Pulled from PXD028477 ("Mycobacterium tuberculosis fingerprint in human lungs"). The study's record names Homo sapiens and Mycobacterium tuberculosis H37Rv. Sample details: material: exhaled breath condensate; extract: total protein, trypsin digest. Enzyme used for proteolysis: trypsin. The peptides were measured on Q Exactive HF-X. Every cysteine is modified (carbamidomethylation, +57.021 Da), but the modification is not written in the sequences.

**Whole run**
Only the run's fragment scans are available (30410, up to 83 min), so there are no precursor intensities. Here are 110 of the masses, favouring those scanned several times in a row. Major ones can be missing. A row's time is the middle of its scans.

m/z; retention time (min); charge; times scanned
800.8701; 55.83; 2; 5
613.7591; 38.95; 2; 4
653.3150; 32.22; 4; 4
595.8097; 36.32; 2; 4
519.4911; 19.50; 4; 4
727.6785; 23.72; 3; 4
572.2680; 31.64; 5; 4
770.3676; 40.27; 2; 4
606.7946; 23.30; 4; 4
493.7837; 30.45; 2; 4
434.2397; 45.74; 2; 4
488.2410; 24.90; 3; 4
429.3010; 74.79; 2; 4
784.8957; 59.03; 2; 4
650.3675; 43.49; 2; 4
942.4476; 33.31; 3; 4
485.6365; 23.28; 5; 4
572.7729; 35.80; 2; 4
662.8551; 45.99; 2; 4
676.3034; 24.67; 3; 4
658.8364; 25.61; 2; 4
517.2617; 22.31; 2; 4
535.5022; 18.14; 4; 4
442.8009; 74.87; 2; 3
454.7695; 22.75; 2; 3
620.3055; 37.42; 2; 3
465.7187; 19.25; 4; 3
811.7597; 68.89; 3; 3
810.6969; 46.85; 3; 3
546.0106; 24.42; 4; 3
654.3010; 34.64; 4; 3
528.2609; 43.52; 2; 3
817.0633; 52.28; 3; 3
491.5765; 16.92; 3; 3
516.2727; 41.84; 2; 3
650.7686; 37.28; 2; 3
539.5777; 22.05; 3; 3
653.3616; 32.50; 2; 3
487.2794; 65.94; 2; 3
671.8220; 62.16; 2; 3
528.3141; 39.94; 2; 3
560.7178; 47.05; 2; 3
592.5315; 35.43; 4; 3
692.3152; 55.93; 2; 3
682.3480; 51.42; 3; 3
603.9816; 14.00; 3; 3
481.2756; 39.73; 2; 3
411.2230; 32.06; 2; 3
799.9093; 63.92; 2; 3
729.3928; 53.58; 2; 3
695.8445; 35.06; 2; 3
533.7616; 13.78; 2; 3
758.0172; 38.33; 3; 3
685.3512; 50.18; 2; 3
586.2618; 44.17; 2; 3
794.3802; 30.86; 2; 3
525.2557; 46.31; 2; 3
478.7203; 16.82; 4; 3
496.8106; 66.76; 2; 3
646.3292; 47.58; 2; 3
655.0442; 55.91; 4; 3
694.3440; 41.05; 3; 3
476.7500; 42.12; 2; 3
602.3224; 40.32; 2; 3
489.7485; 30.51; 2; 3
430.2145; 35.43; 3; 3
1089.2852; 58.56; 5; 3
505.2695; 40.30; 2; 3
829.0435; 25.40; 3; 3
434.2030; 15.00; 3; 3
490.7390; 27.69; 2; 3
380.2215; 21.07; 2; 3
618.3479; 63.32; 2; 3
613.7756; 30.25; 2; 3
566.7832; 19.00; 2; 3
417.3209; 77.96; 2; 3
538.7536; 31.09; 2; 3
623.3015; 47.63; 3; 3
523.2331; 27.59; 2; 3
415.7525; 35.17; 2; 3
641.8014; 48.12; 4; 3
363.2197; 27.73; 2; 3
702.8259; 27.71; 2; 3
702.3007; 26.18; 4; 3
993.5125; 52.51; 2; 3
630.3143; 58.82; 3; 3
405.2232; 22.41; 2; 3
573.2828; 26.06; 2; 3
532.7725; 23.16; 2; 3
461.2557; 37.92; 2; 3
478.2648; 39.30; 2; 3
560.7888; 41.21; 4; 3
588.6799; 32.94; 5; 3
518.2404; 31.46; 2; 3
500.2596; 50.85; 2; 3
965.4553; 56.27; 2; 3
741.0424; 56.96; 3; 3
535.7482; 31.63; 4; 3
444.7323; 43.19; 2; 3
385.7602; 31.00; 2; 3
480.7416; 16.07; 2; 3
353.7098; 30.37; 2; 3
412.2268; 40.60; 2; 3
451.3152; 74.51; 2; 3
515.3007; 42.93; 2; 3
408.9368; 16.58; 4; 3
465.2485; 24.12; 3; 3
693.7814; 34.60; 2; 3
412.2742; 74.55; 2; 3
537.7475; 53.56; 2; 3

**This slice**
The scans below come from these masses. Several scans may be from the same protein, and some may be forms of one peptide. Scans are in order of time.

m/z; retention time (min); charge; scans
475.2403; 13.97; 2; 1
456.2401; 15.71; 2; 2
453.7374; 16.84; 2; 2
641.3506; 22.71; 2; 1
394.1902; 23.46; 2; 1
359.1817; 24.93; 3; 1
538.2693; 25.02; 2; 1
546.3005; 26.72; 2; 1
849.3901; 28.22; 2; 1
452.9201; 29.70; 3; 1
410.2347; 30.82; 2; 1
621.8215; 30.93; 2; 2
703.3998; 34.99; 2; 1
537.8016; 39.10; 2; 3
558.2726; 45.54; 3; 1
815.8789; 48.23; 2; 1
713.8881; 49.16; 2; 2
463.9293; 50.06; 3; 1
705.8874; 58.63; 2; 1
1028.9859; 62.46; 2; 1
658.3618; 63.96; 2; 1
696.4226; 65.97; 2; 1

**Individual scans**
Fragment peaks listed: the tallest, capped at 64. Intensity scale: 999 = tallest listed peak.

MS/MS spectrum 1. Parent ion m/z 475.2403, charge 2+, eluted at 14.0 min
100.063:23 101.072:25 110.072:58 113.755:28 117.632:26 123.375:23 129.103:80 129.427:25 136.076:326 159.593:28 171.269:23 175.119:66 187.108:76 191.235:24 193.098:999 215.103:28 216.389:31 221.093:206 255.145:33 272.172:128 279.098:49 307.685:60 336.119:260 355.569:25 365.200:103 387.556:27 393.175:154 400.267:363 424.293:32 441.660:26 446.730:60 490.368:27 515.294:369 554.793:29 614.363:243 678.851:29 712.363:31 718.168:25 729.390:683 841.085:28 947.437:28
Peaks accounted for: 175.119 [y1], 272.172 [y2], 400.267 [y3], 515.294 [y4], 614.363 [y5], 307.685 [y5^2], 729.390 [y6], 365.200 [y6^2], 446.730 [y7^2], 221.093 [b2], 336.119 [b3], 255.145 [y2-NH3], 712.363 [y6-NH3], 193.098 [a2], 187.108 [int. DV-CO], 215.103 [int. DV], 279.098 [int. YD], 136.076 [immonium Y]
Ranking:
  GYDVDKPR (0.99)

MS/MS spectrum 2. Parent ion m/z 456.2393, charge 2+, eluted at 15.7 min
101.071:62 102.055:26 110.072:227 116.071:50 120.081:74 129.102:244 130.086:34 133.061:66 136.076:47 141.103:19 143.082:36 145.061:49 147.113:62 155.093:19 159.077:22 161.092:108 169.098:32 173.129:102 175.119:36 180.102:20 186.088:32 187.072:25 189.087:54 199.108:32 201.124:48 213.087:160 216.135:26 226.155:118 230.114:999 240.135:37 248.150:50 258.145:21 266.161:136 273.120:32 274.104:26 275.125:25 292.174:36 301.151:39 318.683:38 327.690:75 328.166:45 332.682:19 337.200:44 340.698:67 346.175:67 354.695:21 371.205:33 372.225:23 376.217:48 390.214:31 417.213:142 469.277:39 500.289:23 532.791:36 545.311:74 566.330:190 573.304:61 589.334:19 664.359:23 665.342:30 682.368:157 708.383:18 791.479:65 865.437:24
Peaks accounted for: 133.061 [y1], 230.114 [y2], 301.151 [y3], 266.161 [b2], 682.368 [b6], 390.214 [b7^2], 213.087 [y2-NH3], 248.150 [b2-H2O], 664.359 [b6-H2O], 665.342 [b6-NH3], 332.682 [b6-H2O^2], 141.103 [int. AP-CO], 169.098 [int. AP], 199.108 [int. PT], 226.155 [int. KP], 328.166 [int. PTF-H2O], 346.175 [int. PTF], 417.213 [int. PTFA], 110.072 [immonium H], 120.081 [immonium F]
Ranking:
  HKPTFAPN (0.95)

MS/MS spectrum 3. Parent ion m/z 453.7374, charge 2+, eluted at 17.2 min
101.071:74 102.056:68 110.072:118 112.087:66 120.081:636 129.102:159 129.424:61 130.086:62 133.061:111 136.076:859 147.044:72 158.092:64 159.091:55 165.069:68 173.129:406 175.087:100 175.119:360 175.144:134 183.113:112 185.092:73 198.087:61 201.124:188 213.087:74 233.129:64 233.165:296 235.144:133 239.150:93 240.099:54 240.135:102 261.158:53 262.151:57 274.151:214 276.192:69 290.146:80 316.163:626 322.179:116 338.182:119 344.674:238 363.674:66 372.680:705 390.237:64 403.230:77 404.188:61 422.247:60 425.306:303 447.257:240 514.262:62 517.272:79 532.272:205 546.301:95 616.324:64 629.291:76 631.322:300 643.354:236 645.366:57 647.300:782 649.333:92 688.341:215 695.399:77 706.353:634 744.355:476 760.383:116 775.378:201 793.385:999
Peaks accounted for: 175.119 [y1], 290.146 [y2], 403.230 [y3], 532.272 [y4], 793.385 [y6], 261.158 [b2], 158.092 [y1-NH3], 514.262 [y4-H2O], 629.291 [y5-NH3], 775.378 [y6-H2O], 233.165 [a2], 102.056 [immonium E], 112.087 [immonium R-NH3], 120.081 [immonium F]
Ranking:
  LFNELDR (0.90)

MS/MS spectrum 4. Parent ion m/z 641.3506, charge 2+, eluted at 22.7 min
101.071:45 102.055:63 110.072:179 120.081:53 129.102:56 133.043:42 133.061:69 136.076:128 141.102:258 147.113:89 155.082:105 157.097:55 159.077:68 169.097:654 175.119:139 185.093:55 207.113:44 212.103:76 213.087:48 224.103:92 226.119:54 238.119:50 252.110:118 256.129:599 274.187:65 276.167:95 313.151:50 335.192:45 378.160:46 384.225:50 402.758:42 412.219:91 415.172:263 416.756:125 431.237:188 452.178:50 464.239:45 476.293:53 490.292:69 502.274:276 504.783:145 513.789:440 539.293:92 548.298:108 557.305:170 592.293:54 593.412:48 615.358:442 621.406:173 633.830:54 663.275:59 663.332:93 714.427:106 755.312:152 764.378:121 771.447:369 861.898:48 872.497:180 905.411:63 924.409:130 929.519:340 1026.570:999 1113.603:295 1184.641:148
Peaks accounted for: 175.119 [y1], 431.237 [y5], 502.274 [y6], 615.358 [y7], 714.427 [y8], 771.447 [y9], 872.497 [y10], 929.519 [y11], 1026.570 [y12], 513.789 [y12^2], 1113.603 [y13], 557.305 [y13^2], 1184.641 [y14], 169.097 [b2], 256.129 [b3], 504.783 [y12-H2O^2], 548.298 [y13-H2O^2], 238.119 [b3-H2O], 141.102 [a2], 129.102 [int. GV-CO], 155.082 [int. PG], 157.097 [int. GV], 159.077 [int. AS], 185.093 [int. SP], 313.151 [int. ASPG], 412.219 [int. PGTGV]
Ranking:
  PASPGTGVIAGGAAR (0.99)

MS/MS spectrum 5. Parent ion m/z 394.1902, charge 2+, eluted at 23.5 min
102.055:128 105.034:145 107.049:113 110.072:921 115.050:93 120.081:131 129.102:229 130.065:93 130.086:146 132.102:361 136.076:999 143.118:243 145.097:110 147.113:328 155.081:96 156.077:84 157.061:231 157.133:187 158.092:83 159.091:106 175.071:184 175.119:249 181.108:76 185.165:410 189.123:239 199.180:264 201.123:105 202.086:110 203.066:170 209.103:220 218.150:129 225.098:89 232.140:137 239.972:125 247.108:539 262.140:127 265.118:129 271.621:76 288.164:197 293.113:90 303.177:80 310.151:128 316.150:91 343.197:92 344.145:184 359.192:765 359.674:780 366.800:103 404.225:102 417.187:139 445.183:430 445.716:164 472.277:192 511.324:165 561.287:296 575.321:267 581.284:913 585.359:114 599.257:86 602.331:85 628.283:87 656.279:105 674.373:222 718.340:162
Peaks accounted for: 132.102 [y1], 189.123 [y2], 343.197 [y4], 225.098 [b2], 445.183 [b4], 271.621 [b5^2], 599.257 [b6], 656.279 [b7], 417.187 [a4], 628.283 [a7], 110.072 [immonium H], 136.076 [immonium Y]
Ranking:
  HSGYPGGL (0.55)

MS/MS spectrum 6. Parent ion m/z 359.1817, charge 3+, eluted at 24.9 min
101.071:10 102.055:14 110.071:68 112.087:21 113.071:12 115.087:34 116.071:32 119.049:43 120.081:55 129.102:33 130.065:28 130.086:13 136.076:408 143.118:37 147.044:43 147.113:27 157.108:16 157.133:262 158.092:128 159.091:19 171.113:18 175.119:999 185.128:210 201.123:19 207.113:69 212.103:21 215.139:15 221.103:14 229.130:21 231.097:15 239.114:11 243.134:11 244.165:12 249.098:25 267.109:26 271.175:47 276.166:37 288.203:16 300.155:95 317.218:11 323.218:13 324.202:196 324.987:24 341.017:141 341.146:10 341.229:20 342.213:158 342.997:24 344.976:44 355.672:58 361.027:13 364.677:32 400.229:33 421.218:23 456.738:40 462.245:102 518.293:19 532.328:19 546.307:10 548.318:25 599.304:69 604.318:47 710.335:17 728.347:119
Peaks accounted for: 175.119 [y1], 276.166 [y2], 462.245 [y3], 599.304 [y4], 300.155 [y4^2], 728.347 [y5], 364.677 [y5^2], 421.218 [y6^2], 456.738 [y7^2], 157.108 [y1-H2O], 158.092 [y1-NH3], 710.335 [y5-H2O], 355.672 [y5-H2O^2], 207.113 [a2], 157.133 [int. AI-CO], 185.128 [int. AI], 215.139 [int. IE-CO], 239.114 [int. EH-CO], 243.134 [int. IE], 249.098 [int. EH-H2O], 267.109 [int. EH], 102.055 [immonium E], 110.071 [immonium H], 112.087 [immonium R-NH3], 136.076 [immonium Y], 159.091 [immonium W]
Ranking:
  YAIEHWTR (0.99)

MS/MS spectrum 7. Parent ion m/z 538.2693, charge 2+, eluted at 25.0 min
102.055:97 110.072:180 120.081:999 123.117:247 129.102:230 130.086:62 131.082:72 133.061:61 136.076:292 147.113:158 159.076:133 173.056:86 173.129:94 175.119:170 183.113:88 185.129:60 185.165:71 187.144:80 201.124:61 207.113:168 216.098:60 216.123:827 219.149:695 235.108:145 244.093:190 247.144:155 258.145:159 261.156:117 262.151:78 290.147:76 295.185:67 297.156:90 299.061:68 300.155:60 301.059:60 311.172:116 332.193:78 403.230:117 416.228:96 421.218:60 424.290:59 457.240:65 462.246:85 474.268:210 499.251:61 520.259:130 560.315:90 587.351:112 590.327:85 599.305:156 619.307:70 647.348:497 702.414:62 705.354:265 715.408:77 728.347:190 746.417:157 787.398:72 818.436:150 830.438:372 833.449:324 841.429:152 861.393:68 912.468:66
Same neutral mass as scan 6, at another charge and at about the same time. Shared peaks include that scan's y1, y3, y4, y4^2, y5 and y6^2.
Peaks accounted for: 175.119 [y1], 462.246 [y3], 599.305 [y4], 300.155 [y4^2], 728.347 [y5], 841.429 [y6], 421.218 [y6^2], 912.468 [y7], 235.108 [b2], 207.113 [a2], 102.055 [immonium E], 110.072 [immonium H], 136.076 [immonium Y]
Ranking:
  YAIEHWTR (0.99)
Apparently also in the isolation window: FVDQIAAANK/2 at m/z 538.79, with 147.113 [y1], 247.144 [b2], 261.156 [y2], 332.193 [y3], 403.230 [y4], 474.268 [y5], 587.351 [y6], 715.408 [y7], 830.438 [y8]

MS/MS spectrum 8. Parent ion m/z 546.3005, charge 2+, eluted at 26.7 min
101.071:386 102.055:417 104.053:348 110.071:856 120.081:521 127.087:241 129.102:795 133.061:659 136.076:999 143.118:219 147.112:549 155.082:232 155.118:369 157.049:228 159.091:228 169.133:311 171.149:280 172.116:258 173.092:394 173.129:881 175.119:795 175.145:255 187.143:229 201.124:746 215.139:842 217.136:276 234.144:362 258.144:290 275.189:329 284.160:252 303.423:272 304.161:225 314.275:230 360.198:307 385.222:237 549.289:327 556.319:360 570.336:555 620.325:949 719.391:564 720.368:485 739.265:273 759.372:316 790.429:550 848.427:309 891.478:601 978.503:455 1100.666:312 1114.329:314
Peaks accounted for: 147.112 [y1], 234.144 [y2], 549.289 [y5], 620.325 [y6], 719.391 [y7], 360.198 [y7^2], 790.429 [y8], 891.478 [y9], 978.503 [y10], 201.124 [b2], 129.102 [y1-H2O], 284.160 [b3-H2O], 173.129 [a2], 258.144 [int. VAS]
Ranking:
  ISTAVASDLSK (0.99)

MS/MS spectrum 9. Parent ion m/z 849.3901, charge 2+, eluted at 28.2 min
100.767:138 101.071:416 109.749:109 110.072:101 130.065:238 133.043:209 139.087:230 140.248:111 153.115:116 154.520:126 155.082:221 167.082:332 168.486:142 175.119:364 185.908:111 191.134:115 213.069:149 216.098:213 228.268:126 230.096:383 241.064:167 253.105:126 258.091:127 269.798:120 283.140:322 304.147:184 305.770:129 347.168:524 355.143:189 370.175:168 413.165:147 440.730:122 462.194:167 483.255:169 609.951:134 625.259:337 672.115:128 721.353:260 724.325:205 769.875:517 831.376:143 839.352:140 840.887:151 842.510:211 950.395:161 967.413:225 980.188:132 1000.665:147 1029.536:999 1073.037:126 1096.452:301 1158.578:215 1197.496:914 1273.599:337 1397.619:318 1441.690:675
Peaks accounted for: 175.119 [y1], 347.168 [y3], 462.194 [y4], 625.259 [y5], 724.325 [y6], 839.352 [y7], 967.413 [y8], 1096.452 [y9], 1197.496 [y10], 1397.619 [y12], 155.082 [b2-H2O], 283.140 [b3-H2O], 370.175 [b4-H2O], 483.255 [b5-H2O], 101.071 [immonium Q]
Ranking:
  ATQSLTEQDVYDGDR (0.90)

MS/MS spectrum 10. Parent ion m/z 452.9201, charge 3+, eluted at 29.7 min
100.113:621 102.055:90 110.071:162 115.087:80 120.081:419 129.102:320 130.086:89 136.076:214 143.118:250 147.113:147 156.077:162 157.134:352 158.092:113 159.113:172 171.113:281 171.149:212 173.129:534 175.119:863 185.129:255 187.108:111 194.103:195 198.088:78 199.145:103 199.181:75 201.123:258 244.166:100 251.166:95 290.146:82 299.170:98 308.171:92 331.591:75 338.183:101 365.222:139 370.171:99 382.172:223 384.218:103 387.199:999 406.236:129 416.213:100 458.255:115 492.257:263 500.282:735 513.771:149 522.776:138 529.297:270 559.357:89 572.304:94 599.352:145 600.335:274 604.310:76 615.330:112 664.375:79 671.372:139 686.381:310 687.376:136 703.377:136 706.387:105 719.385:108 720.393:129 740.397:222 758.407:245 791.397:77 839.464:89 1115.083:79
Peaks accounted for: 175.119 [y1], 290.146 [y2], 387.199 [y3], 194.103 [y3^2], 500.282 [y4], 599.352 [y5], 686.381 [y6], 416.213 [b4], 529.297 [b5], 600.335 [b6], 671.372 [b7], 758.407 [b8], 158.092 [y1-NH3], 370.171 [y3-NH3], 740.397 [b8-H2O], 839.464 [b9-H2O], 102.055 [immonium E]
Ranking:
  KSEALAASVLPDR (0.99)

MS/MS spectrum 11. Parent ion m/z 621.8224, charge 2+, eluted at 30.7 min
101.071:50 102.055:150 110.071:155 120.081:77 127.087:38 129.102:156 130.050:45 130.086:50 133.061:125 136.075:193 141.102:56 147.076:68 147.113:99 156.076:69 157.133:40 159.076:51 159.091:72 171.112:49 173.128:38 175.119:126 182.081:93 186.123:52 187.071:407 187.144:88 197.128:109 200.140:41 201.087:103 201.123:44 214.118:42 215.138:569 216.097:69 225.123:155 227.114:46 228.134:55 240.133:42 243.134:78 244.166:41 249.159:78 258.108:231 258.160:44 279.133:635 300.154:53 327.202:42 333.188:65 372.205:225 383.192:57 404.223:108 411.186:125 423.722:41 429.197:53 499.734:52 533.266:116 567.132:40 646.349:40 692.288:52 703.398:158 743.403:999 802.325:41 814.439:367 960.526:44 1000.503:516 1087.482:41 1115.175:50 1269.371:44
Peaks accounted for: 175.119 [y1], 333.188 [y3], 404.223 [y4], 533.266 [y5], 646.349 [y6], 743.403 [y7], 372.205 [y7^2], 814.439 [y8], 1000.503 [y10], 243.134 [b2], 300.154 [b3], 429.197 [b4], 225.123 [b2-H2O], 411.186 [b4-H2O], 102.055 [a1], 215.138 [a2], 159.076 [int. TG], 171.112 [int. LG], 187.071 [int. GE], 201.087 [int. EA], 258.108 [int. GEA]
Ranking:
  ELGEAPLEATGR (0.99)

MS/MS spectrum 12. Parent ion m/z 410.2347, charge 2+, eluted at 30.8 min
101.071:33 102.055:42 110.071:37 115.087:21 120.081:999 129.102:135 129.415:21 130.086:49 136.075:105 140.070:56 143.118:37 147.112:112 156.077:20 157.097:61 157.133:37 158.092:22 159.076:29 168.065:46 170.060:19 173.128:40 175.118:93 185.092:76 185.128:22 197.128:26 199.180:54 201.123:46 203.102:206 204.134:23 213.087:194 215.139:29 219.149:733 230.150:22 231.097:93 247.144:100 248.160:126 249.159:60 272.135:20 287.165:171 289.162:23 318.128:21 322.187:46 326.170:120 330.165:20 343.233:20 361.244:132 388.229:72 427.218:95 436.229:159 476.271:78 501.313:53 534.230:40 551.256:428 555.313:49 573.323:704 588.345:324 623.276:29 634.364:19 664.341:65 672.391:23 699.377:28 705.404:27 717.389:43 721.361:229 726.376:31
Peaks accounted for: 147.112 [y1], 248.160 [y2], 361.244 [y3], 476.271 [y4], 573.323 [y5], 287.165 [y5^2], 672.391 [y6], 247.144 [b2], 129.102 [y1-H2O], 130.086 [y1-NH3], 230.150 [y2-H2O], 343.233 [y3-H2O], 555.313 [y5-H2O], 219.149 [a2], 185.092 [int. PD-CO], 197.128 [int. VP], 213.087 [int. PD], 215.139 [int. LT], 326.170 [int. PDL], 330.165 [int. DLT], 427.218 [int. PDLT], 120.081 [immonium F]
Ranking:
  FVPDLTK (0.95)

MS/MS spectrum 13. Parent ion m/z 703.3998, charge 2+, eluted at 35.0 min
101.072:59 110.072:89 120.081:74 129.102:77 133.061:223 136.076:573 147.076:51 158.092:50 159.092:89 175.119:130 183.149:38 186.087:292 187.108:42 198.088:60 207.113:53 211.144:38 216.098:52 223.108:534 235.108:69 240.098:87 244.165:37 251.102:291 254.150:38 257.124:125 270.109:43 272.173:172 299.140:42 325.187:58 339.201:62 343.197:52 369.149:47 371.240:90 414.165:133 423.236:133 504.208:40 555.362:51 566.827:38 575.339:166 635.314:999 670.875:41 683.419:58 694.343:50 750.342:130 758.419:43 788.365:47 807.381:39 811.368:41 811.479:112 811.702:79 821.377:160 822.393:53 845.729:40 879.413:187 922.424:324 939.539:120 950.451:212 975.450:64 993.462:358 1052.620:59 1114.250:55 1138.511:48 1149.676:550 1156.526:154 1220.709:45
Peaks accounted for: 175.119 [y1], 272.173 [y2], 371.240 [y3], 555.362 [y5], 683.419 [y6], 811.479 [y7], 939.539 [y8], 1052.620 [y9], 1149.676 [y10], 575.339 [y10^2], 1220.709 [y11], 186.087 [b2], 257.124 [b3], 566.827 [y10-NH3^2], 240.098 [b3-NH3], 158.092 [a2], 339.201 [int. PLQ], 101.072 [immonium Q]
Ranking:
  NAAPLQQQALVPR (0.99)
Apparently also in the isolation window: SYYATADPDTFR/2 at m/z 703.81, with 251.102 [b2], 414.165 [b3], 423.236 [y3], 635.314 [y5], 750.342 [y6], 821.377 [y7], 922.424 [y8], 993.462 [y9], 1156.526 [y10]

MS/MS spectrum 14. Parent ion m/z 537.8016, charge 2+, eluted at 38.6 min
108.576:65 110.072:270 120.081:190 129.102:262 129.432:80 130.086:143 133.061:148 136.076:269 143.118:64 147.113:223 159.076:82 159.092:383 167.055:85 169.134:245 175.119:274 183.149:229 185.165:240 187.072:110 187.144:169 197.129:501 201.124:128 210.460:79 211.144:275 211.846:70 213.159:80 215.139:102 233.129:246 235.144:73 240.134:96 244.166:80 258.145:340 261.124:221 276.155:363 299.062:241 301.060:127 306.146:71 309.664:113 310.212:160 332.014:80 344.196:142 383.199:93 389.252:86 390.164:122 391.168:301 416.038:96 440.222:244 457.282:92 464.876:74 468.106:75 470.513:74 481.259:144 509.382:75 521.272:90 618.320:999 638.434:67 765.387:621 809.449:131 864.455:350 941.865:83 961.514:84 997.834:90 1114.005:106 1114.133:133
Peaks accounted for: 175.119 [y1], 521.272 [y5], 618.320 [y6], 309.664 [y6^2], 765.387 [y7], 383.199 [y7^2], 864.455 [y8], 961.514 [y9], 481.259 [y9^2], 211.144 [b2], 310.212 [b3], 457.282 [b4], 183.149 [a2], 344.196 [int. PVF], 120.081 [immonium F]
Ranking:
  LPVFPSATSR (0.99)

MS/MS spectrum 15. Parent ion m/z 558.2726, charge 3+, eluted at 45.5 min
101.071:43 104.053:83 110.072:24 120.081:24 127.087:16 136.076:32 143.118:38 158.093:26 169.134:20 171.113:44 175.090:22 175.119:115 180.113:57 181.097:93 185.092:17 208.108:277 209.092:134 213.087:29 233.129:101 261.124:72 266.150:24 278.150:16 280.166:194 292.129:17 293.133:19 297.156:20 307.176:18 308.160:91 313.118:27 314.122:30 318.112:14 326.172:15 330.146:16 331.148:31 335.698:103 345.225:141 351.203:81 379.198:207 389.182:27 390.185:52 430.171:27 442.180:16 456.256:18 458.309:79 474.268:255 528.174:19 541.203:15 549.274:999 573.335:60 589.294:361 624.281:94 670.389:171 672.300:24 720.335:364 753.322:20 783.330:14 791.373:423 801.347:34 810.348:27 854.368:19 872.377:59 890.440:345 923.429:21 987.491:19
Peaks accounted for: 175.119 [y1], 345.225 [y3], 458.309 [y4], 573.335 [y5], 670.389 [y6], 335.698 [y6^2], 430.171 [b3], 672.300 [b5], 801.347 [b6], 872.377 [b7], 158.093 [y1-NH3], 541.203 [b4-H2O], 783.330 [b6-H2O], 854.368 [b7-H2O], 104.053 [immonium M], 110.072 [immonium H], 136.076 [immonium Y]
Ranking:
  EYHELEAMPDLVAR (0.99)

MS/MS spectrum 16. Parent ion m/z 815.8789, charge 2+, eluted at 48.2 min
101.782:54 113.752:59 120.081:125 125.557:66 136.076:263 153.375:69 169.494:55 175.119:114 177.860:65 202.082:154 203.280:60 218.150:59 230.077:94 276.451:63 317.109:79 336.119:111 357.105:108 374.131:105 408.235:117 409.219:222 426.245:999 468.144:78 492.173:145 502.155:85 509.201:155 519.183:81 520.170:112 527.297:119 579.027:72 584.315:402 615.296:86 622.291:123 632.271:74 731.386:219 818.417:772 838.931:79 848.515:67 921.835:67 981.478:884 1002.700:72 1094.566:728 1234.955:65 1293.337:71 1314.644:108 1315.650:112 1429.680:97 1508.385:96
Peaks accounted for: 175.119 [y1], 426.245 [y4], 527.297 [y5], 584.315 [y6], 731.386 [y7], 818.417 [y8], 981.478 [y9], 1094.566 [y10], 1314.644 [y12], 1429.680 [y13], 202.082 [b2], 317.109 [b3], 374.131 [b4], 408.235 [y4-H2O], 409.219 [y4-NH3], 357.105 [b4-NH3], 519.183 [b5-H2O], 520.170 [b5-NH3], 632.271 [b6-H2O], 230.077 [int. ND], 336.119 [int. DGY], 120.081 [immonium F], 136.076 [immonium Y], 1315.650 [y12 isotope]
Ranking:
  SNDGYLYSFGTPPGR (0.99)

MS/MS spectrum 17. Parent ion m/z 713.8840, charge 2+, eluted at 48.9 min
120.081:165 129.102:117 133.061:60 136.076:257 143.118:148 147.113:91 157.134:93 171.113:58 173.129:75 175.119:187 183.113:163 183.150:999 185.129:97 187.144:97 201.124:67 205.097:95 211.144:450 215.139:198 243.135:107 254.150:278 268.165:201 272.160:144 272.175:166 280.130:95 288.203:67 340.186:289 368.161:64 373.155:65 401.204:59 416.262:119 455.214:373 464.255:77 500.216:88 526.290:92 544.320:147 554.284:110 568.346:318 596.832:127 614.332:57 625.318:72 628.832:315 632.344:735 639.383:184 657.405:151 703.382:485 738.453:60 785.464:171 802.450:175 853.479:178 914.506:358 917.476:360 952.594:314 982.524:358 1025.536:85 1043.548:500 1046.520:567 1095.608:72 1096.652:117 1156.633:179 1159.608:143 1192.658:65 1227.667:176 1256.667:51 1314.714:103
Peaks accounted for: 147.113 [y1], 464.255 [y4], 632.344 [y6], 703.382 [y7], 802.450 [y8], 917.476 [y9], 1046.520 [y10], 1159.608 [y11], 1256.667 [y12], 628.832 [y12^2], 171.113 [b2], 268.165 [b3], 625.318 [b6], 129.102 [y1-H2O], 568.346 [y6-CH4SO], 639.383 [y7-CH4SO], 738.453 [y8-CH4SO], 853.479 [y9-CH4SO], 982.524 [y10-CH4SO], 1095.608 [y11-CH4SO], 1192.658 [y12-CH4SO], 596.832 [y12-CH4SO^2], 143.118 [a2], 340.186 [int. PIE], 373.155 [int. PAGM[Oxidation]], 455.214 [int. PIED], 554.284 [int. PIEDV]
Ranking:
  GLPIEDVAPAGM[Oxidation]LK (0.99)

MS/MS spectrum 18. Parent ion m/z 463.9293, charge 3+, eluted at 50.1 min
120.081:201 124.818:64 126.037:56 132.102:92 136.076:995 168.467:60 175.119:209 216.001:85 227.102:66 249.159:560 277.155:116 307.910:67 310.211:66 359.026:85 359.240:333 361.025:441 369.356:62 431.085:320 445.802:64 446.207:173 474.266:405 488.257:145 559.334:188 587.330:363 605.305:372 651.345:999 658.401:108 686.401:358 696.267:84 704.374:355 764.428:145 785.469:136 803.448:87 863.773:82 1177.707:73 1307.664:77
Peaks accounted for: 175.119 [y1], 359.240 [y3], 474.266 [y4], 605.305 [y5], 704.374 [y6], 803.448 [y7], 488.257 [b4], 587.330 [b5], 686.401 [b6], 785.469 [b7], 559.334 [a5], 658.401 [a6], 136.076 [immonium Y]
Ranking:
  RPAYVVVMDALR (0.99)

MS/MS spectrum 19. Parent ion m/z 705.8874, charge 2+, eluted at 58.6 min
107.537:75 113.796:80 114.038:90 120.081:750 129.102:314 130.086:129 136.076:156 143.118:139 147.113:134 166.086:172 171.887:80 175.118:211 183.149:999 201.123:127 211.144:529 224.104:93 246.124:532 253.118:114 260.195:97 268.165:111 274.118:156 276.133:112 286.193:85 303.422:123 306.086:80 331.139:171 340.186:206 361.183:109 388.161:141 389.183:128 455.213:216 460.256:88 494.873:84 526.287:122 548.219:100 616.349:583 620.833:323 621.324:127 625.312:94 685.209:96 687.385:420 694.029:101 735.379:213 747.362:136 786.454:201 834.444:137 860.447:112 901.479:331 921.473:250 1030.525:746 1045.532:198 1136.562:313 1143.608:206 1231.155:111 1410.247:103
Relative to scan 17, this peptide measures about 15.99 Da lighter. Shared peaks include that scan's b3, b6 and y1. Shifted by that mass: that scan's y6 to 616.349, y7 to 687.385, y8 to 786.454, y9 to 901.479, y10 to 1030.525.
Peaks accounted for: 147.113 [y1], 260.195 [y2], 616.349 [y6], 687.385 [y7], 786.454 [y8], 901.479 [y9], 1030.525 [y10], 1143.608 [y11], 620.833 [y12^2], 268.165 [b3], 625.312 [b6], 129.102 [y1-H2O], 130.086 [y1-NH3], 143.118 [a2], 340.186 [int. PIE], 455.213 [int. PIED]
Ranking:
  GLPIEDVAPAGMLK (0.99)

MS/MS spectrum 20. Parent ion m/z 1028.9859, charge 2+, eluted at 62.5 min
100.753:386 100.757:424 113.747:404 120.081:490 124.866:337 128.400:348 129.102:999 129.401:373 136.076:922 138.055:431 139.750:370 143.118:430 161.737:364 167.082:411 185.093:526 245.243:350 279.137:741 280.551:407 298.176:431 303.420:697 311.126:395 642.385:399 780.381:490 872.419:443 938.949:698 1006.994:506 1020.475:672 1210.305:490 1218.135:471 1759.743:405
Peaks accounted for: no assignments
Ranking: no confident match

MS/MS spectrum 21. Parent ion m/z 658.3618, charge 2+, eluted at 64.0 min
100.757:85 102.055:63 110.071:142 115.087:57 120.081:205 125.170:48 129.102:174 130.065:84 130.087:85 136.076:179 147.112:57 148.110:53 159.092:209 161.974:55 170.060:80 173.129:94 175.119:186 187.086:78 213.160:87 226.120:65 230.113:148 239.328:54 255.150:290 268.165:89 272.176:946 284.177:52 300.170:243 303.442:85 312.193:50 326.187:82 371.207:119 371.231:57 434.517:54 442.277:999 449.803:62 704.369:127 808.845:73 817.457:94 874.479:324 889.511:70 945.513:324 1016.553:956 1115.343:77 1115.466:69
Peaks accounted for: 175.119 [y1], 442.277 [y4], 704.369 [y6], 817.457 [y7], 874.479 [y8], 945.513 [y9], 1016.553 [y10], 300.170 [b2], 371.207 [b3], 272.176 [a2], 268.165 [int. PAV], 120.081 [immonium F], 159.092 [immonium W]
Ranking:
  WIAAGLFDPAVR (0.99)

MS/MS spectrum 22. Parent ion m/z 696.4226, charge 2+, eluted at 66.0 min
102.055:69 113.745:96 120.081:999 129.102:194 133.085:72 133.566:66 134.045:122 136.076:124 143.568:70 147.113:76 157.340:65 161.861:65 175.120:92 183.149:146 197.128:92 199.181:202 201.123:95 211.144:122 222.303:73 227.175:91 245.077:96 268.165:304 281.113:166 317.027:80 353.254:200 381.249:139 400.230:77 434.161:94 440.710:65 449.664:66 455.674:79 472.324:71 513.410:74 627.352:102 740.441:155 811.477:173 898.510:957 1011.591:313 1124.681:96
Peaks accounted for: 175.120 [y1], 400.230 [y4], 627.352 [y6], 740.441 [y7], 811.477 [y8], 898.510 [y9], 1011.591 [y10], 1124.681 [y11], 268.165 [b3], 381.249 [b4], 353.254 [a4]
Ranking:
  LGPLISALLNPGAR (0.99)

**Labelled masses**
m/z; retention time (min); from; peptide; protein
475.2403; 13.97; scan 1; GYDVDKPR; glmS
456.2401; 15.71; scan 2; HKPTFAPN; rplM
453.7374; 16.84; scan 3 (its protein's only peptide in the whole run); LFNELDR; TPCN2 (rests on one peptide)
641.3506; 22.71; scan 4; PASPGTGVIAGGAAR; rpsE
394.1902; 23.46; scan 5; HSGYPGGL (uncertain); rplM, if the peptide is right
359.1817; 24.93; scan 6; YAIEHWTR; glmS
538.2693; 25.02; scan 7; YAIEHWTR; glmS
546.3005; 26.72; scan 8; ISTAVASDLSK; eccD5
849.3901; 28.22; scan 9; ATQSLTEQDVYDGDR; eccD5
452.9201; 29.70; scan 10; KSEALAASVLPDR; rpsE
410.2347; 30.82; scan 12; FVPDLTK; Conserved protein (O06790)
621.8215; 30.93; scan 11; ELGEAPLEATGR; eccD5
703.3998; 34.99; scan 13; NAAPLQQQALVPR; Conserved protein (O06790)
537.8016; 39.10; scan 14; LPVFPSATSR; eccD5
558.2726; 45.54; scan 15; EYHELEAMPDLVAR; glmS
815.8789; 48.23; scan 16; SNDGYLYSFGTPPGR; Conserved protein (O06790)
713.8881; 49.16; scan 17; GLPIEDVAPAGM[Oxidation]LK; rpsE
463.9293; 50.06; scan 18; RPAYVVVMDALR; glmS
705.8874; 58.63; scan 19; GLPIEDVAPAGMLK; rpsE
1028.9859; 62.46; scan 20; unassigned; -
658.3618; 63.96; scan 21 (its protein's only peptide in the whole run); WIAAGLFDPAVR; ER-bound oxygenase mpaB/mpaB'/Rubber oxygenase catalytic domain-containing protein (P94979) (rests on one peptide)
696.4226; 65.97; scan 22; LGPLISALLNPGAR; Conserved protein (O06790)

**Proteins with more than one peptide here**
- Scans 1, 6, 7, 15 and 18: 4 peptides of Glutamine--fructose-6-phosphate aminotransferase [isomerizing] (glmS, P9WN49). These scans cover residues 11-22, 324-331, 445-458 and 608-615 of its 624 residues.
- Scans 4, 10, 17 and 19: 3 peptides of Small ribosomal subunit protein uS5 (rpsE, P9WH33). These scans cover residues 129-143, 189-202 and 206-218 of its 220 residues.
- Scans 8, 9, 11 and 14: 4 peptides of ESX-5 secretion system protein EccD5 (eccD5, P9WNP9). These scans cover residues 60-71, 86-100, 119-129 and 308-317 of its 503 residues.
- Scans 12, 13, 16 and 22: 4 peptides of Conserved protein (Rv1754c, O06790). These scans cover residues 146-172, 416-430 and 443-449 of its 563 residues.